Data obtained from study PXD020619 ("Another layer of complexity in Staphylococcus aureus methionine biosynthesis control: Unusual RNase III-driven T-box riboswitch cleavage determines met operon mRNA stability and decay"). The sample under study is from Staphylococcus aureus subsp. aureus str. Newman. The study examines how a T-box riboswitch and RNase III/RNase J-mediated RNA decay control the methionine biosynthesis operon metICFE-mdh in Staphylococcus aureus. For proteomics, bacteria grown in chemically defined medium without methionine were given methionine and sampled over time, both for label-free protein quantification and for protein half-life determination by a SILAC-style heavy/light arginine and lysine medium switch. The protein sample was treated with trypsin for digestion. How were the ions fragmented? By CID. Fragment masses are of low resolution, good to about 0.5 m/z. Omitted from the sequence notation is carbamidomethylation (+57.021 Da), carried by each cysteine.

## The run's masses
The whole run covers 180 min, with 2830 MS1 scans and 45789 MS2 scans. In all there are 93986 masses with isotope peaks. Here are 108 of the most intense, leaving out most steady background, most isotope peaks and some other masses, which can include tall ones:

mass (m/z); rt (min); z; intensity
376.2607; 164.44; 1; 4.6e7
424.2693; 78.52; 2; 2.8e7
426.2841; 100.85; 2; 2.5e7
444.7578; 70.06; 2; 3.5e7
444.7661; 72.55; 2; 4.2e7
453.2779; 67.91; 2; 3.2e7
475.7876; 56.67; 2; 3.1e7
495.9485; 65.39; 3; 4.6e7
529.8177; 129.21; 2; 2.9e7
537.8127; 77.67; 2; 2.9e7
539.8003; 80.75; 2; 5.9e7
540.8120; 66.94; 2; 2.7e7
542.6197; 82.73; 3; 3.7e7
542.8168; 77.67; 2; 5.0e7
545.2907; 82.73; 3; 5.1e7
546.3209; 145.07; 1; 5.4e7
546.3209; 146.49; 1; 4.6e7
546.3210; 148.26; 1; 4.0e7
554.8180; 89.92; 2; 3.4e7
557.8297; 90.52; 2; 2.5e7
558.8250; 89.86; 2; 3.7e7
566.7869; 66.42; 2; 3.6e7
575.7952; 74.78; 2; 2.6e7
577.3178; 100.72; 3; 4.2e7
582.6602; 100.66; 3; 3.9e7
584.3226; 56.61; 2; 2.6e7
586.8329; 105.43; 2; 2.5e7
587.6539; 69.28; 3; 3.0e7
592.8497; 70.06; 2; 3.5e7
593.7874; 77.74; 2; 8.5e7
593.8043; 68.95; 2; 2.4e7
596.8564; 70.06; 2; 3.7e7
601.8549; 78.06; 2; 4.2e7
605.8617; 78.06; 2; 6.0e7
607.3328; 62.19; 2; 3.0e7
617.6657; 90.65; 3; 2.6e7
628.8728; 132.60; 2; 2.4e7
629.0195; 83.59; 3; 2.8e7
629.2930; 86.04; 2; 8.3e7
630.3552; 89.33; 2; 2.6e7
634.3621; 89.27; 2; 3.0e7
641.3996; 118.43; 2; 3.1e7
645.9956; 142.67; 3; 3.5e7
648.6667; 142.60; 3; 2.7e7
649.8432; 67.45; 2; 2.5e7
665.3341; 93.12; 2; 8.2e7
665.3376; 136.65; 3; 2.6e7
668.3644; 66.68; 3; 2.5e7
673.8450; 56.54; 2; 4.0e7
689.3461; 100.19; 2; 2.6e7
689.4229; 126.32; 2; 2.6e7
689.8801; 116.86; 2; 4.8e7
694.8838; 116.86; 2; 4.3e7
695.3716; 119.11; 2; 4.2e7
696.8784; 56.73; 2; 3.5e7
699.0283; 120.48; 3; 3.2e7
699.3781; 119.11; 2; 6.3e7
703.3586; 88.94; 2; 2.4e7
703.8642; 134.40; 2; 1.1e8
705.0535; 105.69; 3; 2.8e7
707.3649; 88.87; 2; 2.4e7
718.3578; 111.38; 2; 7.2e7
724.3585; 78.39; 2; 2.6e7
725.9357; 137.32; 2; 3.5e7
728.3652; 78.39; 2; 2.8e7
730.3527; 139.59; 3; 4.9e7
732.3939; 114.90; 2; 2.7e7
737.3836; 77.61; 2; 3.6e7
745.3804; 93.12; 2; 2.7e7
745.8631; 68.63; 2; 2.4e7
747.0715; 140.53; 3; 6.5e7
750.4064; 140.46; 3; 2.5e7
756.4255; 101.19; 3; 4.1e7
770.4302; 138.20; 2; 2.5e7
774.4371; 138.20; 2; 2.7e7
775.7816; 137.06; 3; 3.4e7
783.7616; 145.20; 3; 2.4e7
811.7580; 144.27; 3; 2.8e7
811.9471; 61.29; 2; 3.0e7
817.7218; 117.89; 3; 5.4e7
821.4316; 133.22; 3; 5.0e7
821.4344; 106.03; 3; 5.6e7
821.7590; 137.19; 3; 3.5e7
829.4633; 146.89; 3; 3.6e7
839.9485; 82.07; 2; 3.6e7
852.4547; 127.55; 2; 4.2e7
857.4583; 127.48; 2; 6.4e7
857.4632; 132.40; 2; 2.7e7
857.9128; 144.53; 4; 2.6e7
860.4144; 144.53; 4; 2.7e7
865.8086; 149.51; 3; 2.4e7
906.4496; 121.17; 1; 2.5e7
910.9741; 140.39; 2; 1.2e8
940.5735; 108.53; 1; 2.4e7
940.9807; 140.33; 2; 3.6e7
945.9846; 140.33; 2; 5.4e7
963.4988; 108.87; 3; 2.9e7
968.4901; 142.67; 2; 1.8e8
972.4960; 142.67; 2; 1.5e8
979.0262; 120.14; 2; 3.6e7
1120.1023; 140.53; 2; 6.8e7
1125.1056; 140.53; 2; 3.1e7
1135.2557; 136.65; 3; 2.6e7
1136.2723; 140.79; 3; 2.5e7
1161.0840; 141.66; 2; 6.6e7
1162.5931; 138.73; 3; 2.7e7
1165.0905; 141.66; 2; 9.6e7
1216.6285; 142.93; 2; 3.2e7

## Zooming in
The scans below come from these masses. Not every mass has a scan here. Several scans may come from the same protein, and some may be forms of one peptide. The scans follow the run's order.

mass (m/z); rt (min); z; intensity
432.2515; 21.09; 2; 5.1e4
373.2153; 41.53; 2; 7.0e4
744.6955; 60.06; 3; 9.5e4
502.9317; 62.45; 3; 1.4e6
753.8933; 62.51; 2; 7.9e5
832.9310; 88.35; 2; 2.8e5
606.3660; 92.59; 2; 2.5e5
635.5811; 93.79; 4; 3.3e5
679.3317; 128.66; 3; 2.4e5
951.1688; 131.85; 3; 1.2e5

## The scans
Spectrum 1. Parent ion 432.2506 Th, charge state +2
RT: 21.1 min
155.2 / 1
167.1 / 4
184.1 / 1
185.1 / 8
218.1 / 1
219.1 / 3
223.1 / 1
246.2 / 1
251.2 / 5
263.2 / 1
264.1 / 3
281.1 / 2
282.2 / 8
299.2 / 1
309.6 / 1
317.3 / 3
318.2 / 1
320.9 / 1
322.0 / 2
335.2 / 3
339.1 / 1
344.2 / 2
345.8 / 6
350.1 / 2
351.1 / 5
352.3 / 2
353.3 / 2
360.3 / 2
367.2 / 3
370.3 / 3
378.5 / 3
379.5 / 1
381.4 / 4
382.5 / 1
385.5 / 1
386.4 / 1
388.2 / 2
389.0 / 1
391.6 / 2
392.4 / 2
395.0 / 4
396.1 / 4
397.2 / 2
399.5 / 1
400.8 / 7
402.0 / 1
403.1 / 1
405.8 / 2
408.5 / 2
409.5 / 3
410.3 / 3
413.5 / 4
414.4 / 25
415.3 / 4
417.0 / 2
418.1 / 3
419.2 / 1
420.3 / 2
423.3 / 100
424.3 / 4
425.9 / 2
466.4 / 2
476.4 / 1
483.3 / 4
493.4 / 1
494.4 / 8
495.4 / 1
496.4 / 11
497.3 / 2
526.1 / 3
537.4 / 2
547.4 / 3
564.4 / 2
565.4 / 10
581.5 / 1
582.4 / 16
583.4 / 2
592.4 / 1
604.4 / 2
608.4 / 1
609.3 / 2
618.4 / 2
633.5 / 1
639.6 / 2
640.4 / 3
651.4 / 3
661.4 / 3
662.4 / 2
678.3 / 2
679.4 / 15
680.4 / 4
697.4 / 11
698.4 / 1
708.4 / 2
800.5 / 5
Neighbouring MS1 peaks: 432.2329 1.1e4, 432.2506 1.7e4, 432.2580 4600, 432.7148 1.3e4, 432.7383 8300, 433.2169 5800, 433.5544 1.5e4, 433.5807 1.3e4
Proposed peptides:
- R[Label:13C(6)15N(4)]DVLANR[Label:13C(6)15N(4)] | 0.99
Source protein: Septation ring formation regulator EzrA (ezrA, A6QHQ1)
Fragment matches:
* 185.1 = y1
* 264.1 = b2-H2O
* 370.3 = y3
* 381.4 = b3
* 382.5 = b3 iso1
* 423.3 = precursor-H2O^2
* 483.3 = y4
* 494.4 = b4
* 495.4 = b4 iso1
* 547.4 = b5-H2O
* 565.4 = b5
* 582.4 = y5
* 583.4 = y5 iso1
* 651.4 = a6
* 661.4 = b6-H2O
* 679.4 = b6
* 697.4 = y6
* 698.4 = y6 iso1

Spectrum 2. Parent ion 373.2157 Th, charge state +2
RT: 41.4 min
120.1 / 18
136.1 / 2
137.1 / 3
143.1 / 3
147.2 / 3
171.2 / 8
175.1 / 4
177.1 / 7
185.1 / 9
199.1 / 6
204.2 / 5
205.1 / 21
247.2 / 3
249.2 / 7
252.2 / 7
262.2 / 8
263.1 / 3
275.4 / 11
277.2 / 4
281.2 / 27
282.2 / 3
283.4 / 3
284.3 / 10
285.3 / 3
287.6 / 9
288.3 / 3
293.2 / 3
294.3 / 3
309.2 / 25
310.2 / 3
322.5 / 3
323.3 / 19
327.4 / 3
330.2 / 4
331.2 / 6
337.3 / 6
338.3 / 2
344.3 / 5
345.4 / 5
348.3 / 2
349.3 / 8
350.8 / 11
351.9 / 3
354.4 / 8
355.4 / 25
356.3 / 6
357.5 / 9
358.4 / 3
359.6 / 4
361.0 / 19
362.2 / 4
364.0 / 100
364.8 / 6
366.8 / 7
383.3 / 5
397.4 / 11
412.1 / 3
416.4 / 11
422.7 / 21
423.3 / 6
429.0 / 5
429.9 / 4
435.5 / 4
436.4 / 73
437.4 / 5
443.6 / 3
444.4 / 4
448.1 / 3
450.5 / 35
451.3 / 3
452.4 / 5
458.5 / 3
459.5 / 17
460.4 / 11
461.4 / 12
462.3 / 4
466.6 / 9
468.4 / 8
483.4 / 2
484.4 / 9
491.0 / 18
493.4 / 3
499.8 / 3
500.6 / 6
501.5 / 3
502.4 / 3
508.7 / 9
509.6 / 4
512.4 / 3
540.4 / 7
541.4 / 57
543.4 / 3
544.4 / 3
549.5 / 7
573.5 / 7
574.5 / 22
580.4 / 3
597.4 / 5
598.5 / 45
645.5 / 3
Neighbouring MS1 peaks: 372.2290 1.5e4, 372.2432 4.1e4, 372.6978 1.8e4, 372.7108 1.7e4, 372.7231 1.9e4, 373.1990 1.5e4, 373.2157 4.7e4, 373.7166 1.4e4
Proposed peptides:
- FGGSIVR[Label:13C(6)15N(4)] | 0.99
Source protein: Uncharacterized protein (NWMN_0954, A0A0H3K7D4)
Fragment matches:
* 185.1 = y1
* 205.1 = b2
* 262.2 = b3
* 284.3 = y2
* 331.2 = b4-H2O
* 349.3 = b4
* 364.0 = precursor-H2O^2
* 397.4 = y3
* 484.4 = y4
* 541.4 = y5
* 543.4 = b6-H2O
* 580.4 = y6-H2O
* 598.5 = y6

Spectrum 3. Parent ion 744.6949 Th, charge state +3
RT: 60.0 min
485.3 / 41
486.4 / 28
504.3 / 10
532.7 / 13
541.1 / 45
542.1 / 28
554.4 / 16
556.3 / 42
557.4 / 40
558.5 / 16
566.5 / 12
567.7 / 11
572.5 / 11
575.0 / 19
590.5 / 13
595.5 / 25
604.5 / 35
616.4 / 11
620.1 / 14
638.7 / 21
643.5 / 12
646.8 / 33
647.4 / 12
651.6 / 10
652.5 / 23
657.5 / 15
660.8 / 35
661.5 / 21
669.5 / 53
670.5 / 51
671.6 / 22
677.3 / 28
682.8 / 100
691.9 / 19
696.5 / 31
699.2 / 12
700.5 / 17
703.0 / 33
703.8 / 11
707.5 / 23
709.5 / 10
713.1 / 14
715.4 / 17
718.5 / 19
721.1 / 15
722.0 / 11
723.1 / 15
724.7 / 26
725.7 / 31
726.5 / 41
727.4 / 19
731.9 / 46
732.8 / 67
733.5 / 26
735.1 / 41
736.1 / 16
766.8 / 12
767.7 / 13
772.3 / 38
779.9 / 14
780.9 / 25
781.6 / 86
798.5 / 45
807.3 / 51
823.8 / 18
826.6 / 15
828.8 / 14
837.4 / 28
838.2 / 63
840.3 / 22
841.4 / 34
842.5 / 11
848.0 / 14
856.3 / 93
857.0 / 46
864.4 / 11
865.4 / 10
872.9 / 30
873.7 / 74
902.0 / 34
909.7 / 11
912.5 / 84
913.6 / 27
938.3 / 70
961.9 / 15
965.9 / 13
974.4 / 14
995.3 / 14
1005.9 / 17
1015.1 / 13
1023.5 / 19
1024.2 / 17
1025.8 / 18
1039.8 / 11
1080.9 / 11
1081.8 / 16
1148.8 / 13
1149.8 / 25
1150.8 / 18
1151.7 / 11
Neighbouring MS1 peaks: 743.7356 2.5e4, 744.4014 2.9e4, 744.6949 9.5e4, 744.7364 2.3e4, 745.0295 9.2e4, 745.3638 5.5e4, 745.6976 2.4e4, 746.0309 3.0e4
Proposed peptides:
- ADGNYVQAHNHIAALNEQMK[Label:13C(6)15N(2)] | 0.99
Source protein: Septation ring formation regulator EzrA (ezrA, A6QHQ1)
Fragment matches:
* 604.5 = b11^2
* 660.8 = b12^2
* 682.8 = y18^3
* 696.5 = b13^2
* 707.5 = y12^2
* 731.9 = b14^2
* 807.3 = y14^2
* 841.4 = y7
* 842.5 = y7 iso1
* 856.3 = y15^2
* 912.5 = y8
* 913.6 = y8 iso1
* 938.3 = y16^2
* 995.3 = y17^2
* 1023.5 = y18^2
* 1025.8 = y9

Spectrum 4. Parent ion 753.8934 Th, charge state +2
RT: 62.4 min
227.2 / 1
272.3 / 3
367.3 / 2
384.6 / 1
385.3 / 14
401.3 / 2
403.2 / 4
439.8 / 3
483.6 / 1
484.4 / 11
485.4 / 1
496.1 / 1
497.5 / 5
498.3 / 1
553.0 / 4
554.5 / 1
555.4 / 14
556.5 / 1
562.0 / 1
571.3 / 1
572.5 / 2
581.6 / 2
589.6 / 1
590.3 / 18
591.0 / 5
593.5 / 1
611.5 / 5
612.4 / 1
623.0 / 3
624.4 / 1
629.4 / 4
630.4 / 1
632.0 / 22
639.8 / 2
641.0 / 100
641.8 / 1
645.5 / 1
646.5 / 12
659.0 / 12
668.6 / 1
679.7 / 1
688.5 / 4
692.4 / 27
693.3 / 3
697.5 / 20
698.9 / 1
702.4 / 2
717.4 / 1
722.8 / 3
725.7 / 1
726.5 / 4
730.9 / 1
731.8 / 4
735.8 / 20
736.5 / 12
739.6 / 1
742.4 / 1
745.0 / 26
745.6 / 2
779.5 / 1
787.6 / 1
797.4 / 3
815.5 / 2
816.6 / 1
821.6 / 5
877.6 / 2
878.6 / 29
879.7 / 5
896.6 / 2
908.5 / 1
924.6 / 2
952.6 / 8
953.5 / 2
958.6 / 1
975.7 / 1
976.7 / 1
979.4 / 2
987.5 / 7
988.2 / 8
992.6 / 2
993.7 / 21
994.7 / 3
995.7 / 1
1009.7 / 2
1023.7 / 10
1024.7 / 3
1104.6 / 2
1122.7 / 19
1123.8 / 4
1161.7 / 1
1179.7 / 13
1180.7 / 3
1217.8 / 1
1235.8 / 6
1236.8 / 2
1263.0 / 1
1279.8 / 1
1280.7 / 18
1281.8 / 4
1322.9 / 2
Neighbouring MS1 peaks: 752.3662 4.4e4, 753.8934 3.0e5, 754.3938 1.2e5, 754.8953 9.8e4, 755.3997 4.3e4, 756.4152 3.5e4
Proposed peptides:
- LLTGEDGEHAVLSR[Label:13C(6)15N(4)] | 0.99
Source protein: UPF0355 protein SAV0387 (SAV0387, Q99WJ2)
Fragment matches:
* 272.3 = y2
* 385.3 = y3 or b4
* 439.8 = y8^2
* 484.4 = y4
* 485.4 = y4 iso1
* 555.4 = y5
* 556.5 = y5 iso1
* 590.3 = y11^2
* 611.5 = b6-H2O
* 612.4 = b6-H2O iso1
* 629.4 = b6
* 630.4 = b6 iso1
* 632.0 = y12-H2O^2
* 641.0 = y12^2
* 688.5 = y13-H2O^2
* 692.4 = y6
* 693.3 = y6 iso1
* 697.5 = y13^2
* 745.0 = precursor-H2O^2
* 797.4 = b8-H2O
* 815.5 = b8
* 816.6 = b8 iso1
* 821.6 = y7
* 878.6 = y8
* 879.7 = y8 iso1
* 952.6 = b9
* 953.5 = b9 iso1
* 993.7 = y9
* 994.7 = y9 iso1
* 1023.7 = b10
* 1024.7 = b10 iso1
* 1122.7 = y10 or b11
* 1179.7 = y11
* 1180.7 = y11 iso1
* 1235.8 = b12
* 1236.8 = b12 iso1
* 1280.7 = y12
* 1281.8 = y12 iso1

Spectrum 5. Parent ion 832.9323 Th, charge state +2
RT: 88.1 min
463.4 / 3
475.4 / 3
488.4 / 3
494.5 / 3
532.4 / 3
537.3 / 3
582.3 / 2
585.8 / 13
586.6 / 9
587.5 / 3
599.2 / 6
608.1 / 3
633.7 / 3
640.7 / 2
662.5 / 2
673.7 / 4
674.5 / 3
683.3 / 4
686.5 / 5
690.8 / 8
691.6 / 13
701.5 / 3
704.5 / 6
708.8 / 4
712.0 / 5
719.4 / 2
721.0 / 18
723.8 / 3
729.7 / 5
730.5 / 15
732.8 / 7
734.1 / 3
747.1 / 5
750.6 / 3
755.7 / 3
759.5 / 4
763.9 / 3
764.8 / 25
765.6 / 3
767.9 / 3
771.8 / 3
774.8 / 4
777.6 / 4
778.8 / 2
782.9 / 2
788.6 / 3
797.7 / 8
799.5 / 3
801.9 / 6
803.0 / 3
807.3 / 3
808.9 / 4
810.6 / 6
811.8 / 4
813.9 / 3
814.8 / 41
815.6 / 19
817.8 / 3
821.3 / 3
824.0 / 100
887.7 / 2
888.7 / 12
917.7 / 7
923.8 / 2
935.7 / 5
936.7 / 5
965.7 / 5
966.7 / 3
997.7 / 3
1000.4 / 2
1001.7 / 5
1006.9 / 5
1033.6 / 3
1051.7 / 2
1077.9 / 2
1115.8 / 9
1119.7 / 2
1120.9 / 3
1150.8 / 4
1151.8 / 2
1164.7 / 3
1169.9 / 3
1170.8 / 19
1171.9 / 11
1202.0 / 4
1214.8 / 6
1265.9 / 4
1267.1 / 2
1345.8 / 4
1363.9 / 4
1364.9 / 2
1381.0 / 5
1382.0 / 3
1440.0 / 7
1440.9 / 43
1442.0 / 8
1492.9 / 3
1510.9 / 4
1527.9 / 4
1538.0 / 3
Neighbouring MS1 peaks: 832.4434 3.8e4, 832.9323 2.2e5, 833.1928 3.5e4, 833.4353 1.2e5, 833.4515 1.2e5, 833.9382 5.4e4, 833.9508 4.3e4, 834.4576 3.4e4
Proposed peptides:
- HSPEVNLGTPSLMFK[Label:13C(6)15N(2)] | 0.99
Source protein: Glyoxalase family protein (NWMN_1416, A0A0H3K8N6)
Fragment matches:
* 532.4 = b5-H2O
* 721.0 = y13^2
* 730.5 = y6
* 759.5 = b7-H2O
* 764.8 = y14^2
* 777.6 = b7
* 778.8 = b7 iso1
* 824.0 = precursor-H2O^2
* 888.7 = y8
* 935.7 = b9
* 1001.7 = y9
* 1115.8 = y10
* 1119.7 = b11
* 1345.8 = b13-H2O
* 1363.9 = b13
* 1364.9 = b13 iso1
* 1440.9 = y13
* 1442.0 = y13 iso1
* 1492.9 = b14-H2O
* 1527.9 = y14

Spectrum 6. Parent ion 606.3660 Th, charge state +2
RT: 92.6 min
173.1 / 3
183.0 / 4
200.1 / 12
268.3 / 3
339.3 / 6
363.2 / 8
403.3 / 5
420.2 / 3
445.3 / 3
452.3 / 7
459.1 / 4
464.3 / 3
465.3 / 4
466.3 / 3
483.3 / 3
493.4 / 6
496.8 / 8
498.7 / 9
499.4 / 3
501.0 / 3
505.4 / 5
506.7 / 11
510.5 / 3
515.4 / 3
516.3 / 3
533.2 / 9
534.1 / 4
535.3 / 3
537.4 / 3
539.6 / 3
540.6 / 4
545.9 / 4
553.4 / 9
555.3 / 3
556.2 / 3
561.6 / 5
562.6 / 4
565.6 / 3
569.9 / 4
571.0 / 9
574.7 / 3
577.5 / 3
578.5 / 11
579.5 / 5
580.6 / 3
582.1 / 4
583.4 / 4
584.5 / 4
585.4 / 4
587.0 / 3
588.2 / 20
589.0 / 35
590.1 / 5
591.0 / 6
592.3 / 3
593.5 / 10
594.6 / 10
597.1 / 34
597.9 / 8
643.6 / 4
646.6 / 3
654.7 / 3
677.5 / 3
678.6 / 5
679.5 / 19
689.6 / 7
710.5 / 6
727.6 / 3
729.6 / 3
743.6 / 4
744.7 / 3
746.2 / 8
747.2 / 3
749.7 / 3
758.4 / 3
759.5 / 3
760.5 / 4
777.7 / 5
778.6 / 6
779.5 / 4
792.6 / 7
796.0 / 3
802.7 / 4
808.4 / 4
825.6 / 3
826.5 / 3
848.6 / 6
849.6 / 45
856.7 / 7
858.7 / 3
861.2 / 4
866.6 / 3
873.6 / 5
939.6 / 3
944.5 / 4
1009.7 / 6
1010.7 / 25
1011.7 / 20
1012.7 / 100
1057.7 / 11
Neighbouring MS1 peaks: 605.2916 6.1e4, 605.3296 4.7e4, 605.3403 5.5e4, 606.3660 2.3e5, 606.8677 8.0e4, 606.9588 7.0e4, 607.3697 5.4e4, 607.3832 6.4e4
Proposed peptides:
- AQYGINIIAIK[Label:13C(6)15N(2)] | 0.99
Source protein: Uncharacterized protein (NWMN_0954, A0A0H3K7D4)
Fragment matches:
* 200.1 = b2
* 268.3 = y2
* 339.3 = y3
* 363.2 = b3
* 420.2 = b4
* 452.3 = y4
* 506.7 = y9^2
* 515.4 = b5-H2O
* 533.2 = b5
* 534.1 = b5 iso1
* 571.0 = y10^2
* 597.1 = precursor-H2O^2
* 679.5 = y6
* 760.5 = b7
* 792.6 = y7
* 849.6 = y8
* 873.6 = b8
* 944.5 = b9
* 1012.7 = y9
* 1057.7 = b10

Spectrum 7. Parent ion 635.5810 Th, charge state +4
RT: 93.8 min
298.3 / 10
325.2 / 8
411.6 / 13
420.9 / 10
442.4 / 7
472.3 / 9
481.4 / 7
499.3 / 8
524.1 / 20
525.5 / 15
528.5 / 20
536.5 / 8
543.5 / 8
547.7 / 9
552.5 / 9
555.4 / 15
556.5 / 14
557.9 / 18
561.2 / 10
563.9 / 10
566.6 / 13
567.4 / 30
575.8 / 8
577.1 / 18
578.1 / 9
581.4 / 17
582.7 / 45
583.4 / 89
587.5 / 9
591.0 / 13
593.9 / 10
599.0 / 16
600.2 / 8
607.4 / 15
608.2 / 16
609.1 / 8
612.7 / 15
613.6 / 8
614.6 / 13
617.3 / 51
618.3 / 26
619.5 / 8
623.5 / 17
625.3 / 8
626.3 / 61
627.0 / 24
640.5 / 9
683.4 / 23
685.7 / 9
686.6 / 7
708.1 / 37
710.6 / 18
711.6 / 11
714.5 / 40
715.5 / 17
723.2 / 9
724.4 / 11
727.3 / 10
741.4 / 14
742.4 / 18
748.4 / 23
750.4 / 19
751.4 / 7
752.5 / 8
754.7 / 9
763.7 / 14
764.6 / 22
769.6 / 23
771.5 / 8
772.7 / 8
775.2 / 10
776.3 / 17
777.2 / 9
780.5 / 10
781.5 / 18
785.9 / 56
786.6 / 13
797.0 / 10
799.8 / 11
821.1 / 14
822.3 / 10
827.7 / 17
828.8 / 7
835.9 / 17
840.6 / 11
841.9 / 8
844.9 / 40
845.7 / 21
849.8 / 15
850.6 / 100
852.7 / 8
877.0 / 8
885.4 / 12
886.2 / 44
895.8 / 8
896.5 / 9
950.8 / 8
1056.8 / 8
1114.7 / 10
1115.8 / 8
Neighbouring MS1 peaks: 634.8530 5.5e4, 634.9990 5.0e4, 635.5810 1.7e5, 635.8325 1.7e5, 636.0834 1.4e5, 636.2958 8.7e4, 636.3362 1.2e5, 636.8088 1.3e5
Proposed peptides:
- LQNHLIQLR[Label:13C(6)15N(4)]EDEAEAEDNLLR[Label:13C(6)15N(4)] | 0.99
Source protein: Septation ring formation regulator EzrA (ezrA, A6QHQ1)
Fragment matches:
* 298.3 = y2
* 525.5 = y4
* 563.9 = b9^2
* 567.4 = b14^3
* 640.5 = y5
* 750.4 = b12^2
* 752.5 = y6-NH3
* 769.6 = y6
* 785.9 = b13^2 or b20^3
* 840.6 = y7
* 850.6 = b14^2
* 877.0 = b15-H2O^2
* 886.2 = b15^2
* 950.8 = b16^2

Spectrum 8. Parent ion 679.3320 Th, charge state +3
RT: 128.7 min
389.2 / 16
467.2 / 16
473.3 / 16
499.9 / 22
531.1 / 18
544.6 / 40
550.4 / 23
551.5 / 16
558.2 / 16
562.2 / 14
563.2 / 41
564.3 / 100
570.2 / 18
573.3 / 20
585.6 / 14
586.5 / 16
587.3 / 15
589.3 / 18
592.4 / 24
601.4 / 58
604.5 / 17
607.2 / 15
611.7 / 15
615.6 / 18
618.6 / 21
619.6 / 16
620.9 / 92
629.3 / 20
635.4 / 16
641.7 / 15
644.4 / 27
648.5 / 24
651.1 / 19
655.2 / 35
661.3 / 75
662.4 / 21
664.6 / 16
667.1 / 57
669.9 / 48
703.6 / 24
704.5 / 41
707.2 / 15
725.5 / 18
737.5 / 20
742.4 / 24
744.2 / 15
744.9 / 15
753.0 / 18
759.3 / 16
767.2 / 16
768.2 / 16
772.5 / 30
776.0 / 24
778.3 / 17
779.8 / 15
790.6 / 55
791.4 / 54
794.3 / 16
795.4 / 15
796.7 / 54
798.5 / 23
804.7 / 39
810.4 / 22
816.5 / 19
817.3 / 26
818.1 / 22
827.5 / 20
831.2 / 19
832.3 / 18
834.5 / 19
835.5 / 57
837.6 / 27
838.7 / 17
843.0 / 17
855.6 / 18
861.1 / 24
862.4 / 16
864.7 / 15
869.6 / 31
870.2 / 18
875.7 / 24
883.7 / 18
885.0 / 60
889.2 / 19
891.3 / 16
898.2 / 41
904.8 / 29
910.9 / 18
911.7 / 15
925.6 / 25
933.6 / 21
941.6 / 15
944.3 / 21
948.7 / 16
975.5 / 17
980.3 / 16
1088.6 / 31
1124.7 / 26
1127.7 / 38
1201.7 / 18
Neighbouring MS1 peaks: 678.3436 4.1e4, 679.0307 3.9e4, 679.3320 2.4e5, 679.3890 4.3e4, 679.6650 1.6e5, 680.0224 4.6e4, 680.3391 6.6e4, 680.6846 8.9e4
Proposed peptides:
- SEHIEDTYLLMDSFISK[Label:13C(6)15N(2)] | 0.99
Source protein: Probable cytosol aminopeptidase (ampA, A0A0H3K700)
Fragment matches:
* 467.2 = b4
* 544.6 = b9^2
* 589.3 = y5
* 601.4 = b10^2
* 667.1 = b11^2
* 704.5 = y6
* 768.2 = b13^2
* 835.5 = y7
* 898.2 = b15^2
* 941.6 = b16^2
* 948.7 = y8
* 975.5 = b8
* 1088.6 = b9
* 1201.7 = b10

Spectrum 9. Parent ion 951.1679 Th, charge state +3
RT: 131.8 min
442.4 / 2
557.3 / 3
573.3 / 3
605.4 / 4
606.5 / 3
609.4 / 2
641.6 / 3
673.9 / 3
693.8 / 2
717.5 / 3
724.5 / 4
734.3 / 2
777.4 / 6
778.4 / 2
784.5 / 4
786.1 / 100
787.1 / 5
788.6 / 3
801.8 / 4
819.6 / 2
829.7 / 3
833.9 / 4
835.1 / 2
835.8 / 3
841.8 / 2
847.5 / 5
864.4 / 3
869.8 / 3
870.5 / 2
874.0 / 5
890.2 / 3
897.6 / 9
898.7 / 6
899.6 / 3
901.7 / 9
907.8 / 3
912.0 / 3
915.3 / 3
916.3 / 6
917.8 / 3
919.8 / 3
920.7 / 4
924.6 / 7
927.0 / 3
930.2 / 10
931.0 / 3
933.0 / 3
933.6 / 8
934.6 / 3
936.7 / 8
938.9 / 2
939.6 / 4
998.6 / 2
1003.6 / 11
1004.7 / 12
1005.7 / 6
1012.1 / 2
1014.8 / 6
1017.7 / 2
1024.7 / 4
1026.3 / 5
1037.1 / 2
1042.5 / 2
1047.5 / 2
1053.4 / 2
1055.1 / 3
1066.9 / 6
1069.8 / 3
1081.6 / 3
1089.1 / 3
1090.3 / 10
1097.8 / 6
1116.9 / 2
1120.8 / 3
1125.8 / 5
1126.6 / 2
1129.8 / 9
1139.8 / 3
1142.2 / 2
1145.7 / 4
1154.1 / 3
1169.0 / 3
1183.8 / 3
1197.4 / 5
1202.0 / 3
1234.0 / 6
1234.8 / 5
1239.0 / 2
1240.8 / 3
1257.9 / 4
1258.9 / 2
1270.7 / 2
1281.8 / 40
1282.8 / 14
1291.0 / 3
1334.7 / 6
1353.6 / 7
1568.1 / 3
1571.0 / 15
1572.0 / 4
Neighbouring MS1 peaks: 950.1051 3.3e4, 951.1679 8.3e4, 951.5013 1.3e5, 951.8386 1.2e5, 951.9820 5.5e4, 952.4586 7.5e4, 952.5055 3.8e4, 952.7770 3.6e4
Proposed peptides:
- AISLCQKPNLGVPSEQDINDVIEAIK | 0.99
Source protein: Alpha-acetolactate synthase (alsS, A0A0H3KI69)
Fragment matches:
* 786.1 = y14^2
* 901.7 = y8
* 920.7 = y17^2
* 1014.8 = y9
* 1026.3 = y19^2
* 1090.3 = y20^2
* 1125.8 = b10
* 1126.6 = b10 iso1
* 1129.8 = y10
* 1257.9 = y11
* 1258.9 = y11 iso1
* 1281.8 = b12
* 1282.8 = b12 iso1
* 1571.0 = y14
* 1572.0 = y14 iso1

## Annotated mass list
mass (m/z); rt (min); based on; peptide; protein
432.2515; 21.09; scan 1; R[Label:13C(6)15N(4)]DVLANR[Label:13C(6)15N(4)]; ezrA
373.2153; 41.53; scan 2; FGGSIVR[Label:13C(6)15N(4)]; Uncharacterized protein (A0A0H3K7D4)
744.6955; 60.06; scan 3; ADGNYVQAHNHIAALNEQMK[Label:13C(6)15N(2)]; ezrA
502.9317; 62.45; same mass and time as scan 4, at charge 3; LLTGEDGEHAVLSR[Label:13C(6)15N(4)]; SAV0387
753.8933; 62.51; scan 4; LLTGEDGEHAVLSR[Label:13C(6)15N(4)]; SAV0387
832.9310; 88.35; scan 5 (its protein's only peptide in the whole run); HSPEVNLGTPSLMFK[Label:13C(6)15N(2)]; Glyoxalase family protein (A0A0H3K8N6) (rests on one peptide)
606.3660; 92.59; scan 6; AQYGINIIAIK[Label:13C(6)15N(2)]; Uncharacterized protein (A0A0H3K7D4)
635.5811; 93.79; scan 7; LQNHLIQLR[Label:13C(6)15N(4)]EDEAEAEDNLLR[Label:13C(6)15N(4)]; ezrA
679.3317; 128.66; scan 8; SEHIEDTYLLMDSFISK[Label:13C(6)15N(2)]; ampA
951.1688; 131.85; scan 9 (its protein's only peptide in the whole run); AISLCQKPNLGVPSEQDINDVIEAIK; alsS (rests on one peptide)

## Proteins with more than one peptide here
- Scans 1, 3 and 7: 3 peptides of Septation ring formation regulator EzrA (ezrA, A6QHQ1). These scans cover residues 154-160, 189-208 and 402-422 of its 564 residues.
- Scans 2 and 6: 2 peptides of Uncharacterized protein (NWMN_0954, A0A0H3K7D4). These scans cover residues 13-19 and 170-180 of its 220 residues.